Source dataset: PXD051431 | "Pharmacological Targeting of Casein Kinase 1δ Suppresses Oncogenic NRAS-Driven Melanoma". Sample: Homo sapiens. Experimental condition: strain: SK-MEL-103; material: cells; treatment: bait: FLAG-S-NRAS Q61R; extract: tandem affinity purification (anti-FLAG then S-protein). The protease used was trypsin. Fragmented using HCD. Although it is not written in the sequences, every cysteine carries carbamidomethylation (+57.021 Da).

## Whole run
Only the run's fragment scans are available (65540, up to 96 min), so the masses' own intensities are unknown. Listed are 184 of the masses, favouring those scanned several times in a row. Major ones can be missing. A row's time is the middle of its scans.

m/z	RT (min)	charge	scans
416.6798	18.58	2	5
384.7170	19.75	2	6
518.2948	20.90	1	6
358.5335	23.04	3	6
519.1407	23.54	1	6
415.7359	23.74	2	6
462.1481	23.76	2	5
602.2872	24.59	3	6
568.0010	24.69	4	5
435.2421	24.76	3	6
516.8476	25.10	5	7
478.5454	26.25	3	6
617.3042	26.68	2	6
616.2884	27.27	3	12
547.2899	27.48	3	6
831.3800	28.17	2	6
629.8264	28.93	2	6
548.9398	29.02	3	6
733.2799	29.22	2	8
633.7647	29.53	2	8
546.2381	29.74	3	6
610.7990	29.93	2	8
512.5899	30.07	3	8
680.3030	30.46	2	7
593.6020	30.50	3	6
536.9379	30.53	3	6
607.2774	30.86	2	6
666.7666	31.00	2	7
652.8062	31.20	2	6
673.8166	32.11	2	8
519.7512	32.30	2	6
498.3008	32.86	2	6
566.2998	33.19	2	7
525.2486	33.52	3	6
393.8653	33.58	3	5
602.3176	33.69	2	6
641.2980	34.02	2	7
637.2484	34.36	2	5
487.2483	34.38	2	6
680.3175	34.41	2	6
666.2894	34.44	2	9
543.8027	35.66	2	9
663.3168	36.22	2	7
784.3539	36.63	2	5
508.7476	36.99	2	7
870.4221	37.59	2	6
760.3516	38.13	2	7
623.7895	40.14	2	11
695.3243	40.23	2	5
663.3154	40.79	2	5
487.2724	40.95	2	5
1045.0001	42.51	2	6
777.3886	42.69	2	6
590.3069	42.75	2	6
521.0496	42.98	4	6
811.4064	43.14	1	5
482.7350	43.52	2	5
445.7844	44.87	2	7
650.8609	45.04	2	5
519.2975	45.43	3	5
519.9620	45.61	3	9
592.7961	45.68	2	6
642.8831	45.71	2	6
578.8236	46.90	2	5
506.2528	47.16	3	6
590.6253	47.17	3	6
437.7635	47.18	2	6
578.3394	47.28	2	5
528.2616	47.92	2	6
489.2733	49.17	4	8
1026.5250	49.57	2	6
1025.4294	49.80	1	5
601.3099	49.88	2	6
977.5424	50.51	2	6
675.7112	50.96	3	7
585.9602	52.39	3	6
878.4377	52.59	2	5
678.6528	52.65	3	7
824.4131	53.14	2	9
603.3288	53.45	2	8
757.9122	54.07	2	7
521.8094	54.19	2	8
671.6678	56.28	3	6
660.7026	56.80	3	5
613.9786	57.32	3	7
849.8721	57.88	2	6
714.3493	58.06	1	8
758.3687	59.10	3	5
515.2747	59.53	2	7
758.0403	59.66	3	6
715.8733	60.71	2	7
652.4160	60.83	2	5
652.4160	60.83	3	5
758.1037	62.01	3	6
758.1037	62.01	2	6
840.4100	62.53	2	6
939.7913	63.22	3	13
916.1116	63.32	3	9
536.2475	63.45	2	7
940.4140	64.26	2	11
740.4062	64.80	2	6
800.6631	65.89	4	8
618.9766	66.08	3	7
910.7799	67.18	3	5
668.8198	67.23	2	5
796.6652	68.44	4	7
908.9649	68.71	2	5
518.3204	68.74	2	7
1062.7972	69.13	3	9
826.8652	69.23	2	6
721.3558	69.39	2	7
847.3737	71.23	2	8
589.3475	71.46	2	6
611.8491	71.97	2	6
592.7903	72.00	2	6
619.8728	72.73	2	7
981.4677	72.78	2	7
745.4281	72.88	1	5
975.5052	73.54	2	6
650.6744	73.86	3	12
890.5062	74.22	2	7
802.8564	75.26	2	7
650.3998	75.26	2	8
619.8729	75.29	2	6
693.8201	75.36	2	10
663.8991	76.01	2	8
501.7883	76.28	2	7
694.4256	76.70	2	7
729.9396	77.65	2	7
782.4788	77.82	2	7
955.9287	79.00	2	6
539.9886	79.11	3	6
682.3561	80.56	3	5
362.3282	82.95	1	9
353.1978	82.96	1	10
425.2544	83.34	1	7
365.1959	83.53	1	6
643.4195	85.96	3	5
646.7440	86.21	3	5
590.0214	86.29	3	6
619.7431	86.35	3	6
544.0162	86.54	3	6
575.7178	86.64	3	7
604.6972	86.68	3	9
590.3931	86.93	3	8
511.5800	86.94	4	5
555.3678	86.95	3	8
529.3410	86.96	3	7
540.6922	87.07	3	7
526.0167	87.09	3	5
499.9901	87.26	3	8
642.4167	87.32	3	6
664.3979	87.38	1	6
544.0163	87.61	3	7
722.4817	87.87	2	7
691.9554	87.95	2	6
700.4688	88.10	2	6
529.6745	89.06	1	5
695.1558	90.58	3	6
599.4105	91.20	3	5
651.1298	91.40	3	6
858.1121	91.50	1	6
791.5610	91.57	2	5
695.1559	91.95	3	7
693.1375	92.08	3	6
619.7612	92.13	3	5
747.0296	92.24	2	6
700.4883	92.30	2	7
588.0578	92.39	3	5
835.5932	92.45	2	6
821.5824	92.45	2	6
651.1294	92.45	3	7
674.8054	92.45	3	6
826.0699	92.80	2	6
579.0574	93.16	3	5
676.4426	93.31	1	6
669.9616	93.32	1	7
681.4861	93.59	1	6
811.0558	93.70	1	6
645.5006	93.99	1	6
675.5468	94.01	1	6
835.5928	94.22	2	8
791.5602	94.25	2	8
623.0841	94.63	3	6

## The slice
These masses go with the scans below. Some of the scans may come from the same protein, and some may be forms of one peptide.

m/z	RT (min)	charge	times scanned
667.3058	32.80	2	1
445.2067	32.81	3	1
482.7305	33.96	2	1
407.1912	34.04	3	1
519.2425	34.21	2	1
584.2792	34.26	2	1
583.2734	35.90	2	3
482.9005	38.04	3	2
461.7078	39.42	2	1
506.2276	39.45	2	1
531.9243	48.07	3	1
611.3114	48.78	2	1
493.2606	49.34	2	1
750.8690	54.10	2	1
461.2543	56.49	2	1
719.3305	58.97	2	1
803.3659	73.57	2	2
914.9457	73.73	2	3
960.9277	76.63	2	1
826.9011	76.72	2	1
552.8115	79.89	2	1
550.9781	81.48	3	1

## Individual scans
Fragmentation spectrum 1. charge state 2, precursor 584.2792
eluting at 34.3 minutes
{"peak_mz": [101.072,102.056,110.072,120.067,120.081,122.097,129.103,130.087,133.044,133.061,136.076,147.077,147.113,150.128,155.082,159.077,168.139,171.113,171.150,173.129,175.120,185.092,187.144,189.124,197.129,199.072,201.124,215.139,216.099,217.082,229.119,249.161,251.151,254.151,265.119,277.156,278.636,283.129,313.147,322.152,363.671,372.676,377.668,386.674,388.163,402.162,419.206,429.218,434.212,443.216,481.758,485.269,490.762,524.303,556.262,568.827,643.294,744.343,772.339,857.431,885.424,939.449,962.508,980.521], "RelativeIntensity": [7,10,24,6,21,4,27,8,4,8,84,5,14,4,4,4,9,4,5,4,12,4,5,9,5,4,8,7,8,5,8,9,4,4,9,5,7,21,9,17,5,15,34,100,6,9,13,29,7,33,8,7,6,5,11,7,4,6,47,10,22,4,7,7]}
Identified fragments: 102.056 = y1-H2O; 110.072 = immonium H; 120.067 = y1; 120.081 = immonium F; 136.076 = immonium Y; 199.072 = SE-H2O internal; 217.082 = SE internal; 249.161 = IY-CO internal; 265.119 = y2-H2O; 277.156 = IY internal; 278.636 = b4(2+); 283.129 = y2; 313.147 = b5-H2O(2+); 322.152 = b5(2+); 377.668 = b6-H2O(2+); 386.674 = b6(2+); 419.206 = b3; 434.212 = b7-H2O(2+); 443.216 = b7(2+); 556.262 = b4; 643.294 = b5; 744.343 = a6; 772.339 = b6; 857.431 = a7; 885.424 = b7
Ranking:
1) RFDHSEIYT, 99%

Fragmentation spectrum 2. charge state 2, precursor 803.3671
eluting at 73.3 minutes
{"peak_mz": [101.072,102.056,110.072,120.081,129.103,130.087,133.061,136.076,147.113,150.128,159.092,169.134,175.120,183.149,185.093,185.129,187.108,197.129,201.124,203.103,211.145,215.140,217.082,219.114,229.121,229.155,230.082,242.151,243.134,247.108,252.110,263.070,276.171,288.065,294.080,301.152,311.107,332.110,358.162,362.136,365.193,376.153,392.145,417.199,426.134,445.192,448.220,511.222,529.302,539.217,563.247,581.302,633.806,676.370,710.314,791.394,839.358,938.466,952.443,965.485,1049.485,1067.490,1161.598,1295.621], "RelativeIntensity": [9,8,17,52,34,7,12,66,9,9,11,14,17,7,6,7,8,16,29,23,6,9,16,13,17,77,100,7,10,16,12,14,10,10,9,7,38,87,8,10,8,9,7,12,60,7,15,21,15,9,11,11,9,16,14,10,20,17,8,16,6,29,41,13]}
Identified fragments: 102.056 = immonium E; 120.081 = immonium F; 136.076 = immonium Y; 211.145 = y2-H2O; 229.155 = y2; 247.108 = b2-CH4SO; 301.152 = KGD internal; 311.107 = b2; 358.162 = DIE internal; 362.136 = b3-CH4SO; 376.153 = M[Oxidation]DI internal; 392.145 = EFD internal; 426.134 = b3; 448.220 = DFKG internal; 511.222 = a4; 529.302 = y5; 539.217 = b4; 676.370 = y6; 791.394 = y7; 938.466 = y8; 1049.485 = y9-H2O; 1295.621 = y11
Ranking:
1) YM[Oxidation]DIEFDFKGDPL, 99%

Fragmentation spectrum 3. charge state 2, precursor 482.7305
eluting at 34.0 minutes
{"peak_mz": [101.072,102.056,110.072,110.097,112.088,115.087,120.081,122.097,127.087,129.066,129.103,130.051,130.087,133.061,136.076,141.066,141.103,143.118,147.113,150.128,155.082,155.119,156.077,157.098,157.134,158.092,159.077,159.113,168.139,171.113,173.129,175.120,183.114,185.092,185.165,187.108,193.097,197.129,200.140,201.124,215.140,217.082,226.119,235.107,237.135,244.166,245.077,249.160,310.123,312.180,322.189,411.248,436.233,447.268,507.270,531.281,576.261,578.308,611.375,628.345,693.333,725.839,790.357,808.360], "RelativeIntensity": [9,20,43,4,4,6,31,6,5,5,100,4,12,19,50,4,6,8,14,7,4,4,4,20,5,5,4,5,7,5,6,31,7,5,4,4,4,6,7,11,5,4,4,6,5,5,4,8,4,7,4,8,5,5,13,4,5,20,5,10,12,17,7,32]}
Identified fragments: 112.088 = immonium R-NH3; 120.081 = immonium F; 129.103 = a2; 157.098 = b2; 158.092 = y1-NH3; 175.120 = y1; 322.189 = y2; 436.233 = y3; 507.270 = y4; 578.308 = y5; 693.333 = y6; 790.357 = y7-H2O; 808.360 = y7
Ranking:
1) GVDDAANFR, 99%

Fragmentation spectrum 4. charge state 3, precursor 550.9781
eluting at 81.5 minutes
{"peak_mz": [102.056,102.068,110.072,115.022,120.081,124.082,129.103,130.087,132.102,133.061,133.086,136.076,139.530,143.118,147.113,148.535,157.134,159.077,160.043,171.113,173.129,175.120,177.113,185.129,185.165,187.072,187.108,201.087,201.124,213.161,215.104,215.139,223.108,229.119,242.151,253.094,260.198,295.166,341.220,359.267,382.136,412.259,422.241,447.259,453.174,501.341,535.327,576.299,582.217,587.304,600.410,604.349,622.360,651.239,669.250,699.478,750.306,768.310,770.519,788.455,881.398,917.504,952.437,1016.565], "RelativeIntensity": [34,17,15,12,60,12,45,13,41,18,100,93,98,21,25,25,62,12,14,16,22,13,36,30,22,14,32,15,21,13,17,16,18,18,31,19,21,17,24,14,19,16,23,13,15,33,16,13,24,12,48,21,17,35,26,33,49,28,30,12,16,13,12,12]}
Identified fragments: 102.056 = immonium E; 110.072 = immonium H; 129.103 = y1-H2O; 130.087 = y1-NH3; 147.113 = y1; 242.151 = VAA internal; 253.094 = b2; 260.198 = y2; 341.220 = AVVA internal; 359.267 = y3; 382.136 = b3; 453.174 = b4; 501.341 = y5; 582.217 = b5; 600.410 = y6; 651.239 = b6-H2O; 669.250 = b6; 699.478 = y7; 750.306 = b7-H2O; 770.519 = y8; 881.398 = b8; 952.437 = b9
Ranking:
1) DHEAESVLAVVAAVLK, 99%

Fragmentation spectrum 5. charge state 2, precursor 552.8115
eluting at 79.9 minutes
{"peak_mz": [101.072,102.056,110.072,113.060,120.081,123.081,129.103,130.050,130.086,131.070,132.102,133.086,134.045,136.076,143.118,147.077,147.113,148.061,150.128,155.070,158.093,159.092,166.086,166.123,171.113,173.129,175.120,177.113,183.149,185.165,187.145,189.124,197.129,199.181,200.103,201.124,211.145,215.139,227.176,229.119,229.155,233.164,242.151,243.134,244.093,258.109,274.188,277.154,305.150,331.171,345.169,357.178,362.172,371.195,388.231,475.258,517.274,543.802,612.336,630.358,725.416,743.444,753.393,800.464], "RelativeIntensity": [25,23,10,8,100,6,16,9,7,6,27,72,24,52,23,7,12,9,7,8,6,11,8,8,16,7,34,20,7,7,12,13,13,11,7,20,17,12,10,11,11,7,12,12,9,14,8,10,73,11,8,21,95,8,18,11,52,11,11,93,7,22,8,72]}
Identified fragments: 102.056 = immonium E; 136.076 = immonium Y; 143.118 = LG-CO internal; 158.093 = y1-NH3; 171.113 = LG internal; 175.120 = y1; 199.181 = LL-CO internal; 215.139 = LE-CO internal; 227.176 = LL internal; 243.134 = LE internal; 244.093 = EN internal; 274.188 = y2; 277.154 = a2; 305.150 = b2; 357.178 = LEN internal; 362.172 = b3; 388.231 = y3; 475.258 = b4; 517.274 = y4; 543.802 = p-H2O(2+); 630.358 = y5; 743.444 = y6; 800.464 = y7
Ranking:
1) [Formyl]-YLGLLENVR, 85%

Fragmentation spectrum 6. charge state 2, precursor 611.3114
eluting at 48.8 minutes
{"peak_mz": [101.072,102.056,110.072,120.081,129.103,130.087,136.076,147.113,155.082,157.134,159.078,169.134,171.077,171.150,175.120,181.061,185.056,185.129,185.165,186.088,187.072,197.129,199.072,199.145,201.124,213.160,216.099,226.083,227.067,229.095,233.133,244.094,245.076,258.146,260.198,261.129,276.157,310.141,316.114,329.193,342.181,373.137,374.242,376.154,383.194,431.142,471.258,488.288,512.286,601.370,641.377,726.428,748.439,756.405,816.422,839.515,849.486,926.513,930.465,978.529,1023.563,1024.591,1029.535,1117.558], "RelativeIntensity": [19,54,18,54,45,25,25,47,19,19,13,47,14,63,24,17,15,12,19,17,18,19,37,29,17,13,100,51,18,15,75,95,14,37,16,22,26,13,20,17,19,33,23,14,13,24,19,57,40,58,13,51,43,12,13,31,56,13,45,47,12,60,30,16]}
Identified fragments: 102.056 = immonium E; 120.081 = immonium F; 129.103 = y1-H2O; 130.087 = y1-NH3; 147.113 = y1; 216.099 = a2; 226.083 = b2-H2O; 227.067 = b2-NH3; 244.094 = b2; 260.198 = y2; 342.181 = INN internal; 373.137 = b3; 374.242 = y3; 471.258 = y4-NH3; 488.288 = y4; 601.370 = y5; 748.439 = y6; 849.486 = y7; 978.529 = y8
Ranking:
1) NEETFINNLK, 99%

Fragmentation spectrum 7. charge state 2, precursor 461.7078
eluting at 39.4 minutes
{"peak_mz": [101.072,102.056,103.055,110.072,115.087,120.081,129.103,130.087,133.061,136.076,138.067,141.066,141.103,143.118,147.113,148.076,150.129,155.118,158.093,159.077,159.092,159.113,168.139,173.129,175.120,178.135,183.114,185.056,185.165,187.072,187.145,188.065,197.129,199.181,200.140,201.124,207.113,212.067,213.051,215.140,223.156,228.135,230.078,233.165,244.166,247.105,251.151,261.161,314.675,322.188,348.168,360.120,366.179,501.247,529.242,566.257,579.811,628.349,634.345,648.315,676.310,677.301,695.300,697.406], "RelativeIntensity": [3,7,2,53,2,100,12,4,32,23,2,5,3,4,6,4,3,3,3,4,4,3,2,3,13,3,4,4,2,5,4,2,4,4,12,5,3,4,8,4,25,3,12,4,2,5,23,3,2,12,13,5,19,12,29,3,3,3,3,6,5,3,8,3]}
Identified fragments: 110.072 = immonium H; 120.081 = immonium F; 133.061 = y1; 136.076 = immonium Y; 223.156 = a2; 230.078 = y2-NH3; 247.105 = y2; 251.151 = b2; 348.168 = b3-H2O; 366.179 = b3; 501.247 = a4; 529.242 = b4; 648.315 = a5; 676.310 = b5
Ranking:
1) HIDYFNN, 95%

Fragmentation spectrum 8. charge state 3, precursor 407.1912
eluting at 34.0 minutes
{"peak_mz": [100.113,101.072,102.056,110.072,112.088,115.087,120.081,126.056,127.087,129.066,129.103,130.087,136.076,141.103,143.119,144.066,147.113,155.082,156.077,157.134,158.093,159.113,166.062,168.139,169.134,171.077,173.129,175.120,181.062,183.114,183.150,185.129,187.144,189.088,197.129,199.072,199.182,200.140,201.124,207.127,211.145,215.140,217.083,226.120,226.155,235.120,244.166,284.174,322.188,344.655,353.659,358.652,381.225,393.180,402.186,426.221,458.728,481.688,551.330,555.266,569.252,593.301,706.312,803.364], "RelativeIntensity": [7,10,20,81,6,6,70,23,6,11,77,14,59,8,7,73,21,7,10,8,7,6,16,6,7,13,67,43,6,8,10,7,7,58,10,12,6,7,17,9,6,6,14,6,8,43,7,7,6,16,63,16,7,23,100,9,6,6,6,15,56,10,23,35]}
Identified fragments: 110.072 = immonium H; 112.088 = immonium R-NH3; 120.081 = immonium F; 158.093 = y1-NH3; 173.129 = SL-CO internal; 175.120 = y1; 183.114 = SL-H2O internal; 183.150 = LP-CO internal; 189.088 = a2; 199.072 = b2-H2O; 201.124 = SL internal; 207.127 = PH-CO internal; 211.145 = LP internal; 217.083 = b2; 235.120 = PH internal; 322.188 = y2; 344.655 = y5-H2O(2+); 353.659 = y5(2+); 393.180 = y6-H2O(2+); 402.186 = y6(2+); 458.728 = y7(2+); 569.252 = y4; 706.312 = y5; 803.364 = y6
Ranking:
1) DTSLPHSCFR, 99%

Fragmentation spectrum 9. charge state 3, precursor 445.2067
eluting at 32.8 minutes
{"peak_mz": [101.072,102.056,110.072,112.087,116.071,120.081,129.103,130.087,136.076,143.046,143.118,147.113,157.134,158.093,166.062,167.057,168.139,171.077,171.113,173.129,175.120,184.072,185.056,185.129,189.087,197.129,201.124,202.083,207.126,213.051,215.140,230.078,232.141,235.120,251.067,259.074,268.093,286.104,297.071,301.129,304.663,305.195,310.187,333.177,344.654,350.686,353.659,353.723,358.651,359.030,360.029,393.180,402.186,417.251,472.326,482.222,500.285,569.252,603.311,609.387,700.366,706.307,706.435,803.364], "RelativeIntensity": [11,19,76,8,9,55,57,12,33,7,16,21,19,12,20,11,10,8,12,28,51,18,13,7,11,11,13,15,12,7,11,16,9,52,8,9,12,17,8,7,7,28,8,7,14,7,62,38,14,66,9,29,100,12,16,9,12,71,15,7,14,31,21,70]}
Compared with scan 8, the neutral mass is about 114.05 Da heavier. Recurring here: scan 8's y1, y4, y5, y5(2+), y6 and y6(2+).
Identified fragments: 110.072 = immonium H; 112.087 = immonium R-NH3; 120.081 = immonium F; 158.093 = y1-NH3; 171.077 = TS-H2O internal; 173.129 = SL-CO internal; 175.120 = y1; 189.087 = TS internal; 201.124 = SL internal; 202.083 = a2; 207.126 = PH-CO internal; 213.051 = b2-NH3; 230.078 = b2; 235.120 = PH internal; 344.654 = y5-H2O(2+); 353.659 = y5(2+); 393.180 = y6-H2O(2+); 402.186 = y6(2+); 482.222 = y3; 569.252 = y4; 706.307 = y5; 803.364 = y6
Ranking:
1) NDTSLPHSCFR, 99%

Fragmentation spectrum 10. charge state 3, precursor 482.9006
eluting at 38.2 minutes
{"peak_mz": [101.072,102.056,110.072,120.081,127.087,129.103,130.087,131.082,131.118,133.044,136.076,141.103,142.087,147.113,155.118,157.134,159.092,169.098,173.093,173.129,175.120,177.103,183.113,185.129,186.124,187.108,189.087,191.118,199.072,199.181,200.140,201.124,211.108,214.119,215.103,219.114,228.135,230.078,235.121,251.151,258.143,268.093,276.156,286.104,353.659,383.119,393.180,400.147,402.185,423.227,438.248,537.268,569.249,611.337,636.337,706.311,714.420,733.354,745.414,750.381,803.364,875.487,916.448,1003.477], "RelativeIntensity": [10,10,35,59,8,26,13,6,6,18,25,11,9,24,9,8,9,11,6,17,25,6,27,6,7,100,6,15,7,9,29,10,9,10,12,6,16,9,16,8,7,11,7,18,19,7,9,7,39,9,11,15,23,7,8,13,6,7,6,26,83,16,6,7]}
Against scan 9, the neutral mass is about 113.08 Da heavier. Recurring here: that scan's y1, y4, y5, y5(2+), y6 and y6(2+).
Identified fragments: 110.072 = immonium H; 120.081 = immonium F; 133.044 = immonium C(cam); 175.120 = y1; 200.140 = a2; 211.108 = b2-NH3; 228.135 = b2; 353.659 = y5(2+); 393.180 = y6-H2O(2+); 402.185 = y6(2+); 569.249 = y4; 706.311 = y5; 803.364 = y6; 916.448 = y7; 1003.477 = y8
Ranking:
1) LNDTSLPHSCFR, 99%

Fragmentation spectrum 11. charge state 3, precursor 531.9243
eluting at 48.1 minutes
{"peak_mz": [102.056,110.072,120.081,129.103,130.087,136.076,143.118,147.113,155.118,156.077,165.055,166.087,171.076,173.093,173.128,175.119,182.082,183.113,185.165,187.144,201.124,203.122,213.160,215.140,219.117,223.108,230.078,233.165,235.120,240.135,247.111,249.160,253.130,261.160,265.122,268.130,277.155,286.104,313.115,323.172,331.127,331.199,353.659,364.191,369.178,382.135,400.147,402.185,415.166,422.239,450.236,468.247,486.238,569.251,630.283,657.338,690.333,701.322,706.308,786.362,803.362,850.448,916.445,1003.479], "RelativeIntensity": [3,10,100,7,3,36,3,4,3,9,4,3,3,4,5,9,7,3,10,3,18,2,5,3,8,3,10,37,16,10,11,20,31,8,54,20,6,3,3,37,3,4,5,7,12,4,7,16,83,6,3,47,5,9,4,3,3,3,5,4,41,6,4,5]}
Against scan 10, this peptide measures about 147.07 Da heavier. The peaks in common include scan 10's y1, y4, y5, y5(2+), y6, y6(2+), y7 and y8.
Identified fragments: 110.072 = immonium H; 120.081 = immonium F; 175.119 = y1; 233.165 = a2; 261.160 = b2; 313.115 = NDT-H2O internal; 331.127 = NDT internal; 353.659 = y5(2+); 402.185 = y6(2+); 569.251 = y4; 701.322 = b12-H2O(2+); 706.308 = y5; 803.362 = y6; 916.445 = y7; 1003.479 = y8
Ranking:
1) FLNDTSLPHSCFR, 99%

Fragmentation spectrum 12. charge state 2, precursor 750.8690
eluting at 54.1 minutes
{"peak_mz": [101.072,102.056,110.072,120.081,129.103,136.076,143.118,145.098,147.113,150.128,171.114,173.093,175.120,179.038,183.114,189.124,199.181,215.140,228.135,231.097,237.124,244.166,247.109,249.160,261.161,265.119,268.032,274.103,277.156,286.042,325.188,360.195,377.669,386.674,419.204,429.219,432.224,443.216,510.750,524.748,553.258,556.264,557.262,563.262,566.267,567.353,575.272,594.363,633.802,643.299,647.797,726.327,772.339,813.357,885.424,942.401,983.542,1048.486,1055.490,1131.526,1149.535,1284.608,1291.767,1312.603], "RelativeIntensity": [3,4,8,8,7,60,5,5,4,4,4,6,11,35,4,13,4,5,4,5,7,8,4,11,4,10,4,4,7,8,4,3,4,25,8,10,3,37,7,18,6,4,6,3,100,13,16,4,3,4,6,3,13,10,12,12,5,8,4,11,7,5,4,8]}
Relative to scan 1, the neutral mass is about 333.18 Da heavier. The peaks in common include that scan's b3, b4, b5, b6, b6(2+), b7 and b7(2+).
Identified fragments: 102.056 = immonium E; 110.072 = immonium H; 120.081 = immonium F; 136.076 = immonium Y; 171.114 = y2-H2O; 189.124 = y2; 237.124 = YT-CO internal; 247.109 = YT-H2O internal; 249.160 = IY-CO internal; 265.119 = YT internal; 277.156 = IY internal; 377.669 = b6-H2O(2+); 386.674 = b6(2+); 419.204 = b3; 443.216 = b7(2+); 524.748 = b8(2+); 556.264 = b4; 566.267 = b9-H2O(2+); 575.272 = b9(2+); 643.299 = b5; 647.797 = b10-H2O(2+); 772.339 = b6; 885.424 = b7; 1048.486 = b8; 1131.526 = b9-H2O; 1149.535 = b9; 1284.608 = a10; 1312.603 = b10
Ranking:
1) RFDHSEIYTYIG, 90%

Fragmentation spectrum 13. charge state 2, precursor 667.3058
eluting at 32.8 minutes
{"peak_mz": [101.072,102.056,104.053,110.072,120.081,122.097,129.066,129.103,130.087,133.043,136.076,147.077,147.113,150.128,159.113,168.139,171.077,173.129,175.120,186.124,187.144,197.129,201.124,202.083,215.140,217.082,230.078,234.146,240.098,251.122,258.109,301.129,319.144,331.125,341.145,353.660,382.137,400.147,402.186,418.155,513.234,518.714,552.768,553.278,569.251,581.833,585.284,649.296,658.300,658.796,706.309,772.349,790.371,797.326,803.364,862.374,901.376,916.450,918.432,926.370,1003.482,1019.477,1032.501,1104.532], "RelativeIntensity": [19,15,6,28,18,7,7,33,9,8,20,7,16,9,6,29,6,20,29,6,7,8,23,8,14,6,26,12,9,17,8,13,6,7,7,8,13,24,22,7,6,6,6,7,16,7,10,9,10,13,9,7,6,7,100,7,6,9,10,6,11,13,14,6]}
Same neutral mass as scan 9, in a different charge state and at about the same time. Recurring here: that scan's b2, y1, y4, y5, y5(2+), y6 and y6(2+).
Identified fragments: 110.072 = immonium H; 120.081 = immonium F; 133.043 = immonium C(cam); 173.129 = SL-CO internal; 175.120 = y1; 201.124 = SL internal; 202.083 = a2; 217.082 = DT internal; 230.078 = b2; 331.125 = b3; 353.660 = y5(2+); 400.147 = b4-H2O; 402.186 = y6(2+); 418.155 = b4; 513.234 = b5-H2O; 552.768 = y9(2+); 569.251 = y4; 658.300 = p-H2O(2+); 658.796 = p-NH3(2+); 706.309 = y5; 803.364 = y6; 916.450 = y7; 1003.482 = y8; 1104.532 = y9
Ranking:
1) NDTSLPHSCFR, 99%

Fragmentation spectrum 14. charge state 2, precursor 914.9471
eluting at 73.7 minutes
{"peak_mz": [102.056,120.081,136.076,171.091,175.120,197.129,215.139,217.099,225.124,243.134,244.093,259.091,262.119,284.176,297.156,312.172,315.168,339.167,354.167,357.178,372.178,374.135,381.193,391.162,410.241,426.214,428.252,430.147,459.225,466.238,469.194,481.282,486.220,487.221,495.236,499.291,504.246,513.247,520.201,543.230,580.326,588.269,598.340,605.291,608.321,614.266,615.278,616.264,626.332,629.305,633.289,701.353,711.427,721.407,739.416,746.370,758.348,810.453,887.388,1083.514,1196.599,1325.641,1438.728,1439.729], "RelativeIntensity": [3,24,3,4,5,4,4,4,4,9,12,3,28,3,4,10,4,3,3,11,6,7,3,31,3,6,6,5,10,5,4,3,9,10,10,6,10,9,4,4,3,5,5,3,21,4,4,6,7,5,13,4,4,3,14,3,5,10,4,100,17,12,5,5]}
Identified fragments: 102.056 = immonium E; 120.081 = immonium F; 136.076 = immonium Y; 175.120 = y1; 197.129 = PV internal; 215.139 = EL-CO internal; 225.124 = EL-H2O internal; 243.134 = EL internal; 244.093 = NE internal; 259.091 = EE internal; 262.119 = b2; 339.167 = NEL-H2O internal; 354.167 = ELE-H2O internal; 357.178 = NEL internal; 372.178 = ELE internal; 374.135 = b3-NH3; 391.162 = b3; 466.238 = y4; 486.220 = NELE internal; 487.221 = b4-NH3; 504.246 = b4; 605.291 = a5; 615.278 = b5-H2O; 616.264 = b5-NH3; 629.305 = y5; 633.289 = b5; 746.370 = b6; 758.348 = y6; 887.388 = y7; 1083.514 = y9; 1196.599 = y10; 1325.641 = y11; 1438.728 = y12; 1439.729 = y12+i
Ranking:
1) FNELEIPVEEYSFGR, 99%

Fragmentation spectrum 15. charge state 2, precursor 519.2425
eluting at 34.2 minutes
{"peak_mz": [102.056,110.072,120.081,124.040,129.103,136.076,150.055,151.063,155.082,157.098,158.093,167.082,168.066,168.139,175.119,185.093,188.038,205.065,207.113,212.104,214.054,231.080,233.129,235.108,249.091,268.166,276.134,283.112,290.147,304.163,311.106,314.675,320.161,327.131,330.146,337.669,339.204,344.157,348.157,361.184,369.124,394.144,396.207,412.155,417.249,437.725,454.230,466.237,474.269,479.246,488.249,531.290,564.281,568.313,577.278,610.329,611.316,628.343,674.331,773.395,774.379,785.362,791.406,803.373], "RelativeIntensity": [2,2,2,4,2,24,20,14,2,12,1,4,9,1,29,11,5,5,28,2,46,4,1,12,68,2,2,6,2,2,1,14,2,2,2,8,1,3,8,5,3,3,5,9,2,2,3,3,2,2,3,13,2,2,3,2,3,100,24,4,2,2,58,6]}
Identified fragments: 102.056 = immonium E; 136.076 = immonium Y; 158.093 = y1-NH3; 175.119 = y1; 207.113 = a2; 235.108 = b2; 304.163 = y2; 337.669 = y5(2+); 417.249 = y3; 577.278 = y4; 674.331 = y5; 785.362 = y6-H2O; 803.373 = y6
Ranking:
1) AYEPCLER, 99%

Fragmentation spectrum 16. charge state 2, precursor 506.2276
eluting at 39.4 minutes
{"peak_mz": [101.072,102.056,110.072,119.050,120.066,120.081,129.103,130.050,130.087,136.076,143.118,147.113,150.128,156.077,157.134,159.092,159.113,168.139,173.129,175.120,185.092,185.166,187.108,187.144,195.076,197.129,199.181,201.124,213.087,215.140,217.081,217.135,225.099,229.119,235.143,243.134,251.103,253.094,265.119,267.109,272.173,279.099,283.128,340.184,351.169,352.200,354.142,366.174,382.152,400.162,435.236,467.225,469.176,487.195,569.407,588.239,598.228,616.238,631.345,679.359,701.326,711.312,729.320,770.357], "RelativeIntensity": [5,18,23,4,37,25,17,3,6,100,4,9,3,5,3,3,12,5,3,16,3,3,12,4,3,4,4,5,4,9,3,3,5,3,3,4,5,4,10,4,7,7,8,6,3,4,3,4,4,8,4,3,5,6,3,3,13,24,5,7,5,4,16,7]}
Against scan 1, the neutral mass is about 156.10 Da lighter. Shared peaks include scan 1's y1 and y2. Shifted by that mass: scan 1's b4 to 400.162 (b3 here), b5 to 487.195 (b4 here), b6 to 616.238 (b5 here), b7 to 729.320 (b6 here).
Identified fragments: 102.056 = y1-H2O; 110.072 = immonium H; 120.066 = y1; 120.081 = immonium F; 136.076 = immonium Y; 215.140 = EI-CO internal; 217.081 = SE internal; 225.099 = HS internal; 243.134 = EI internal; 253.094 = DH internal; 265.119 = y2-H2O; 283.128 = y2; 354.142 = HSE internal; 366.174 = y6-H2O(2+); 382.152 = b3-H2O; 400.162 = b3; 467.225 = HSEI internal; 487.195 = b4; 588.239 = a5; 598.228 = b5-H2O; 616.238 = b5; 701.326 = a6; 711.312 = b6-H2O; 729.320 = b6
Ranking:
1) FDHSEIYT, 98%

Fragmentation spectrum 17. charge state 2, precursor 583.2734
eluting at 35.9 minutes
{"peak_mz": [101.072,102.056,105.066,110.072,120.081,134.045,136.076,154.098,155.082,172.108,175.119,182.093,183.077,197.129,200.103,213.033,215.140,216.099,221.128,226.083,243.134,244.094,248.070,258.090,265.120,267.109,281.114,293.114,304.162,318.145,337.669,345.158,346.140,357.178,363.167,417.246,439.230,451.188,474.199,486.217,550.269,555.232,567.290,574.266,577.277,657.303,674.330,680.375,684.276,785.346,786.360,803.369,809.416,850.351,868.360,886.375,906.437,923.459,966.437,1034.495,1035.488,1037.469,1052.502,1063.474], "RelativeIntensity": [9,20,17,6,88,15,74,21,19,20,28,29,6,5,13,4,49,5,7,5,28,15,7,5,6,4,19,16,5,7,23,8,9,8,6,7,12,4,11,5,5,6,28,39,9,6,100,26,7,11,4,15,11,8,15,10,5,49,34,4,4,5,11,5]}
Relative to scan 15, this peptide measures about 128.06 Da heavier. The peaks in common include that scan's y1, y2, y3, y4, y5, y5(2+) and y6. Shifted by that mass: scan 15's b2 to 363.167 (b3 here).
Identified fragments: 101.072 = a1; 102.056 = immonium E; 136.076 = immonium Y; 172.108 = a2; 175.119 = y1; 182.093 = b2-H2O; 183.077 = b2-NH3; 200.103 = b2; 215.140 = LE-CO internal; 243.134 = LE internal; 258.090 = PC internal; 265.120 = YE-CO internal; 293.114 = YE internal; 304.162 = y2; 337.669 = y5(2+); 345.158 = b3-H2O; 346.140 = b3-NH3; 363.167 = b3; 417.246 = y3; 474.199 = b4-H2O; 574.266 = p-H2O(2+); 577.277 = y4; 657.303 = y5-NH3; 674.330 = y5; 803.369 = y6; 966.437 = y7; 1037.469 = y8
Ranking:
1) QAYEPCLER, 99%

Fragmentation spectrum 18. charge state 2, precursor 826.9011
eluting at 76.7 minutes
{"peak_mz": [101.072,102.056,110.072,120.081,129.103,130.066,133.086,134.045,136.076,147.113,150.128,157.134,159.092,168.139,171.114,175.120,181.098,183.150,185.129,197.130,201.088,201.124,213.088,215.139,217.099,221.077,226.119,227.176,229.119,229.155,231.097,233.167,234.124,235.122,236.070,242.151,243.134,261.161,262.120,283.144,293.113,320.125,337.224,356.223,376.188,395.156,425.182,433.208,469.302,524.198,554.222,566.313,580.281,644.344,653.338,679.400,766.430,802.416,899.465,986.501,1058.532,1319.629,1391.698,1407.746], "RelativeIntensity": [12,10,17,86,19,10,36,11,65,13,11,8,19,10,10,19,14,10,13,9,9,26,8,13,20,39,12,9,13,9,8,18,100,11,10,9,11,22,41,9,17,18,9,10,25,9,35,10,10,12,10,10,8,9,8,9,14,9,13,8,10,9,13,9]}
Identified fragments: 102.056 = immonium E; 110.072 = immonium H; 120.081 = immonium F; 134.045 = y1; 136.076 = immonium Y; 157.134 = AL-CO internal; 185.129 = AL internal; 201.124 = LS internal; 215.139 = EL-CO internal; 221.077 = y2; 233.167 = IF-CO internal; 234.124 = a2; 235.122 = PH internal; 243.134 = EL internal; 261.161 = IF internal; 262.120 = b2; 293.113 = YE internal; 425.182 = b3; 554.222 = b4; 566.313 = PHIFA internal; 802.416 = y7; 899.465 = y8; 986.501 = y9; 1319.629 = b11; 1391.698 = y12
Ranking:
1) NFYELSPHIFALSD, 90%

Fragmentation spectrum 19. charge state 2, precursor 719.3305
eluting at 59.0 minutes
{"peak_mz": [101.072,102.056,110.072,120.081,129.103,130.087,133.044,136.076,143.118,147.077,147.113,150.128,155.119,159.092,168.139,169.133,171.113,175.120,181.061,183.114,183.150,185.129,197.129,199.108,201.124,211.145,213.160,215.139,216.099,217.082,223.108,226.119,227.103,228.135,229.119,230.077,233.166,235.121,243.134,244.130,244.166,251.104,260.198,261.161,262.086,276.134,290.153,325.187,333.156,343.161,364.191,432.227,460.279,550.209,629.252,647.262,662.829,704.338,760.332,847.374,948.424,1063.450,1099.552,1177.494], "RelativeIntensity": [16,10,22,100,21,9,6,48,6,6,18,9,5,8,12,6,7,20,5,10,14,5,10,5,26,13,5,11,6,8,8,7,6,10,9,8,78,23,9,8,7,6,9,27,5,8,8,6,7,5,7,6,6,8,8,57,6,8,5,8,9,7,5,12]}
Against scan 11, the neutral mass is about 156.10 Da lighter. Recurring here: scan 11's b2. Moved by the same mass: that scan's y5 to 550.209 (y4 here), y6 to 647.262 (y5 here), y8 to 847.374 (y7 here).
Identified fragments: 110.072 = immonium H; 120.081 = immonium F; 133.044 = immonium C(cam); 233.166 = a2; 261.161 = b2; 343.161 = LND internal; 550.209 = y4; 629.252 = y5-H2O; 647.262 = y5; 847.374 = y7; 948.424 = y8; 1063.450 = y9; 1177.494 = y10
Ranking:
1) FLNDTSLPHSCF, 99%

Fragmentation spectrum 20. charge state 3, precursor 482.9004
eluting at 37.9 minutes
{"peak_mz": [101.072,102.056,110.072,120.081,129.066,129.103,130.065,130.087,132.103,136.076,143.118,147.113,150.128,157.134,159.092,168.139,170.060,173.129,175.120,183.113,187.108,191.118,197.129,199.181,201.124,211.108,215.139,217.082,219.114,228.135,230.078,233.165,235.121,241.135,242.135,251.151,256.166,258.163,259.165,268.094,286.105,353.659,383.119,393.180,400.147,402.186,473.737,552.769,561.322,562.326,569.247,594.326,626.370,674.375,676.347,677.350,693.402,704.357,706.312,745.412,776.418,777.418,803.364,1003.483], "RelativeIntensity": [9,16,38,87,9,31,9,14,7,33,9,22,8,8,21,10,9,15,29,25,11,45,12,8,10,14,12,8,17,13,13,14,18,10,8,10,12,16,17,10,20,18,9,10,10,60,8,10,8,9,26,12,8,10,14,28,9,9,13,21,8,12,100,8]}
The same precursor as scan 10 and at about the same time. Shared peaks include scan 10's b2, y1, y4, y5, y5(2+), y6, y6(2+) and y8.
Identified fragments: 110.072 = immonium H; 120.081 = immonium F; 175.120 = y1; 211.108 = b2-NH3; 228.135 = b2; 353.659 = y5(2+); 393.180 = y6-H2O(2+); 402.186 = y6(2+); 552.769 = y9(2+); 569.247 = y4; 706.312 = y5; 803.364 = y6; 1003.483 = y8
Ranking:
1) LNDTSLPHSCFR, 99%

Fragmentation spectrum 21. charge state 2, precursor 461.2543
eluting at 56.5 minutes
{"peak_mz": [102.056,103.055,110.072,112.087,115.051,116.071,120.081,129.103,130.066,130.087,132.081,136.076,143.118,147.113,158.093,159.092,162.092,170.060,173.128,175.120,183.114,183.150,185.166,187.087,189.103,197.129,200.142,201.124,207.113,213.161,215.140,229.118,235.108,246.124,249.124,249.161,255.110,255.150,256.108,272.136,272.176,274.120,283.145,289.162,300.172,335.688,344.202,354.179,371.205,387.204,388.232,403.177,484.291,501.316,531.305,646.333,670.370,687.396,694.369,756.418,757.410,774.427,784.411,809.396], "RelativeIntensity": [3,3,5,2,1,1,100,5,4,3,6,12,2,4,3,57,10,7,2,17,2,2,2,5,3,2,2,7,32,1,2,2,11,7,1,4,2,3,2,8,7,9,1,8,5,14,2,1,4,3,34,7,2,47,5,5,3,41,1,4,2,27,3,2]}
Identified fragments: 112.087 = immonium R-NH3; 120.081 = immonium F; 158.093 = y1-NH3; 159.092 = immonium W; 175.120 = y1; 185.166 = LV-CO internal; 207.113 = a2; 213.161 = LV internal; 235.108 = b2; 246.124 = SW-CO internal; 256.108 = SW-H2O internal; 272.136 = y2-NH3; 272.176 = WL-CO internal; 274.120 = SW internal; 289.162 = y2; 300.172 = WL internal; 335.688 = y5-NH3(2+); 344.202 = y5(2+); 371.205 = y3-NH3; 387.204 = SWL internal; 388.232 = y3; 403.177 = b3-H2O; 484.291 = y4-NH3; 501.316 = y4; 670.370 = y5-NH3; 687.396 = y5; 756.418 = y6-H2O; 774.427 = y6
Ranking:
1) FSWLVNR, 99%

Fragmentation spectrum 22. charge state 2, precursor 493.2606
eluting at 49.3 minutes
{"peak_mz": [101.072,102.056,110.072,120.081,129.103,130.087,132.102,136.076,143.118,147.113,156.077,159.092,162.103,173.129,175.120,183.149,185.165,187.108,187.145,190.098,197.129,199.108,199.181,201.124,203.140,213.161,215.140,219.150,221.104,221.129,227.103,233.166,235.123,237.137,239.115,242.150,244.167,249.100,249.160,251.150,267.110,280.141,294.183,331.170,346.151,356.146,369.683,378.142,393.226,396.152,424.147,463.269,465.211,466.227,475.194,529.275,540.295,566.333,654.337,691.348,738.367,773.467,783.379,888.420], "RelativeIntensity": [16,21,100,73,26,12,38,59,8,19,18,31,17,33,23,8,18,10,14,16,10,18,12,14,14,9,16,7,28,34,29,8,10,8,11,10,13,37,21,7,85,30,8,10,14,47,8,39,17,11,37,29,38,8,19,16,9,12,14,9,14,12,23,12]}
Identified fragments: 102.056 = immonium E; 110.072 = immonium H; 120.081 = immonium F; 132.102 = y1; 203.140 = y2; 280.141 = b3; 393.226 = b4; 540.295 = b5; 654.337 = b6; 783.379 = b7
Ranking:
1) AAHIFNEAL, 85%

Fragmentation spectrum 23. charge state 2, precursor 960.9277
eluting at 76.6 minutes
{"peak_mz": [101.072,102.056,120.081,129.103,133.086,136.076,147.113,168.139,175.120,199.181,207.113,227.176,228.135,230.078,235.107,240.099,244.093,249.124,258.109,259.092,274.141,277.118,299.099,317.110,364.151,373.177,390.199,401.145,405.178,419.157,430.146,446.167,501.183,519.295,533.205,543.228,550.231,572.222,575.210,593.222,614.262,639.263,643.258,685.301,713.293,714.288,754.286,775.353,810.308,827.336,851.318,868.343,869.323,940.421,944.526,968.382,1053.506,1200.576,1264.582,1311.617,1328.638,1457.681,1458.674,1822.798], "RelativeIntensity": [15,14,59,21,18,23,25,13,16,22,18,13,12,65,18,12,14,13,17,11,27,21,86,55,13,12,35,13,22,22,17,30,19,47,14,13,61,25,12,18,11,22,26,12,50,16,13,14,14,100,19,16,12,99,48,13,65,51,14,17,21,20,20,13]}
Identified fragments: 101.072 = immonium Q; 102.056 = immonium E; 120.081 = immonium F; 129.103 = y1-H2O; 136.076 = immonium Y; 147.113 = y1; 199.181 = II-CO internal; 207.113 = SF-CO internal; 227.176 = II internal; 228.135 = IN internal; 230.078 = b2; 235.107 = SF internal; 240.099 = EQ-H2O internal; 244.093 = NE internal; 249.124 = FE-CO internal; 258.109 = EQ internal; 277.118 = FE internal; 299.099 = b3-H2O; 317.110 = b3; 364.151 = SFE internal; 373.177 = y3-NH3; 390.199 = y3; 405.178 = FEQ internal; 446.167 = b4-H2O; 533.205 = y4-NH3; 550.231 = y4; 575.210 = b5-H2O; 593.222 = b5; 713.293 = y5; 810.308 = y6-NH3; 827.336 = y6; 851.318 = b7-NH3; 868.343 = b7; 940.421 = y7; 1053.506 = y8; 1200.576 = y9; 1311.617 = y10-NH3; 1328.638 = y10; 1457.681 = y11; 1458.674 = y11+i
Ranking:
1) DNSFEQFIINYCNEK, 99%

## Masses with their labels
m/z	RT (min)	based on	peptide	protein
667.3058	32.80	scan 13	NDTSLPHSCFR	MYO1B
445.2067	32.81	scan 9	NDTSLPHSCFR	MYO1B
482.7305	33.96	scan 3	GVDDAANFR	MYO1B
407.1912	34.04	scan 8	DTSLPHSCFR	MYO1B
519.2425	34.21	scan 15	AYEPCLER	MYO1B
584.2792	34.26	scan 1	RFDHSEIYT	MYO1B
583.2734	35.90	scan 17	QAYEPCLER	MYO1B
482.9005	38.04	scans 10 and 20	LNDTSLPHSCFR	MYO1B
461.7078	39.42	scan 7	HIDYFNN	MYO1B (or a close relative)
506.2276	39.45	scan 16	FDHSEIYT	MYO1B
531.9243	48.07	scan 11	FLNDTSLPHSCFR	MYO1B
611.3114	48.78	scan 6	NEETFINNLK	MYO1B
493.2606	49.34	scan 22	AAHIFNEAL	MYO1B
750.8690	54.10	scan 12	RFDHSEIYTYIG	MYO1B
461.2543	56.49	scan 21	FSWLVNR	MYO1B (or a close relative)
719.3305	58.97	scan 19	FLNDTSLPHSCF	MYO1B
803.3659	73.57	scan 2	YM[Oxidation]DIEFDFKGDPL	MYO1B
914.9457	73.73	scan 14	FNELEIPVEEYSFGR	MYO1B
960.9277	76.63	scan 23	DNSFEQFIINYCNEK	MYO1B
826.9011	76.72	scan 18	NFYELSPHIFALSD	MYO1B
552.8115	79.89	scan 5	[Formyl]-YLGLLENVR	MYO1B (or a close relative)
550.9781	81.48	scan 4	DHEAESVLAVVAAVLK	MYO1B

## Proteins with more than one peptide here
- Scans 1, 2, 3, 4, 5, 6, 7, 8, 9, 10, 11, 12, 13, 14, 15, 16, 17, 18, 19, 20, 21, 22 and 23: 21 peptides of Unconventional myosin-Ib (MYO1B, O43795). These scans cover residues 27-36, 38-49, 76-89, 169-181, 244-252, 265-280, 361-367, 396-410, 436-442, 499-511, 603-611, 618-626, 636-644 and 668-682 of its 1136 residues. 3 of the peptides could also come from a close relative.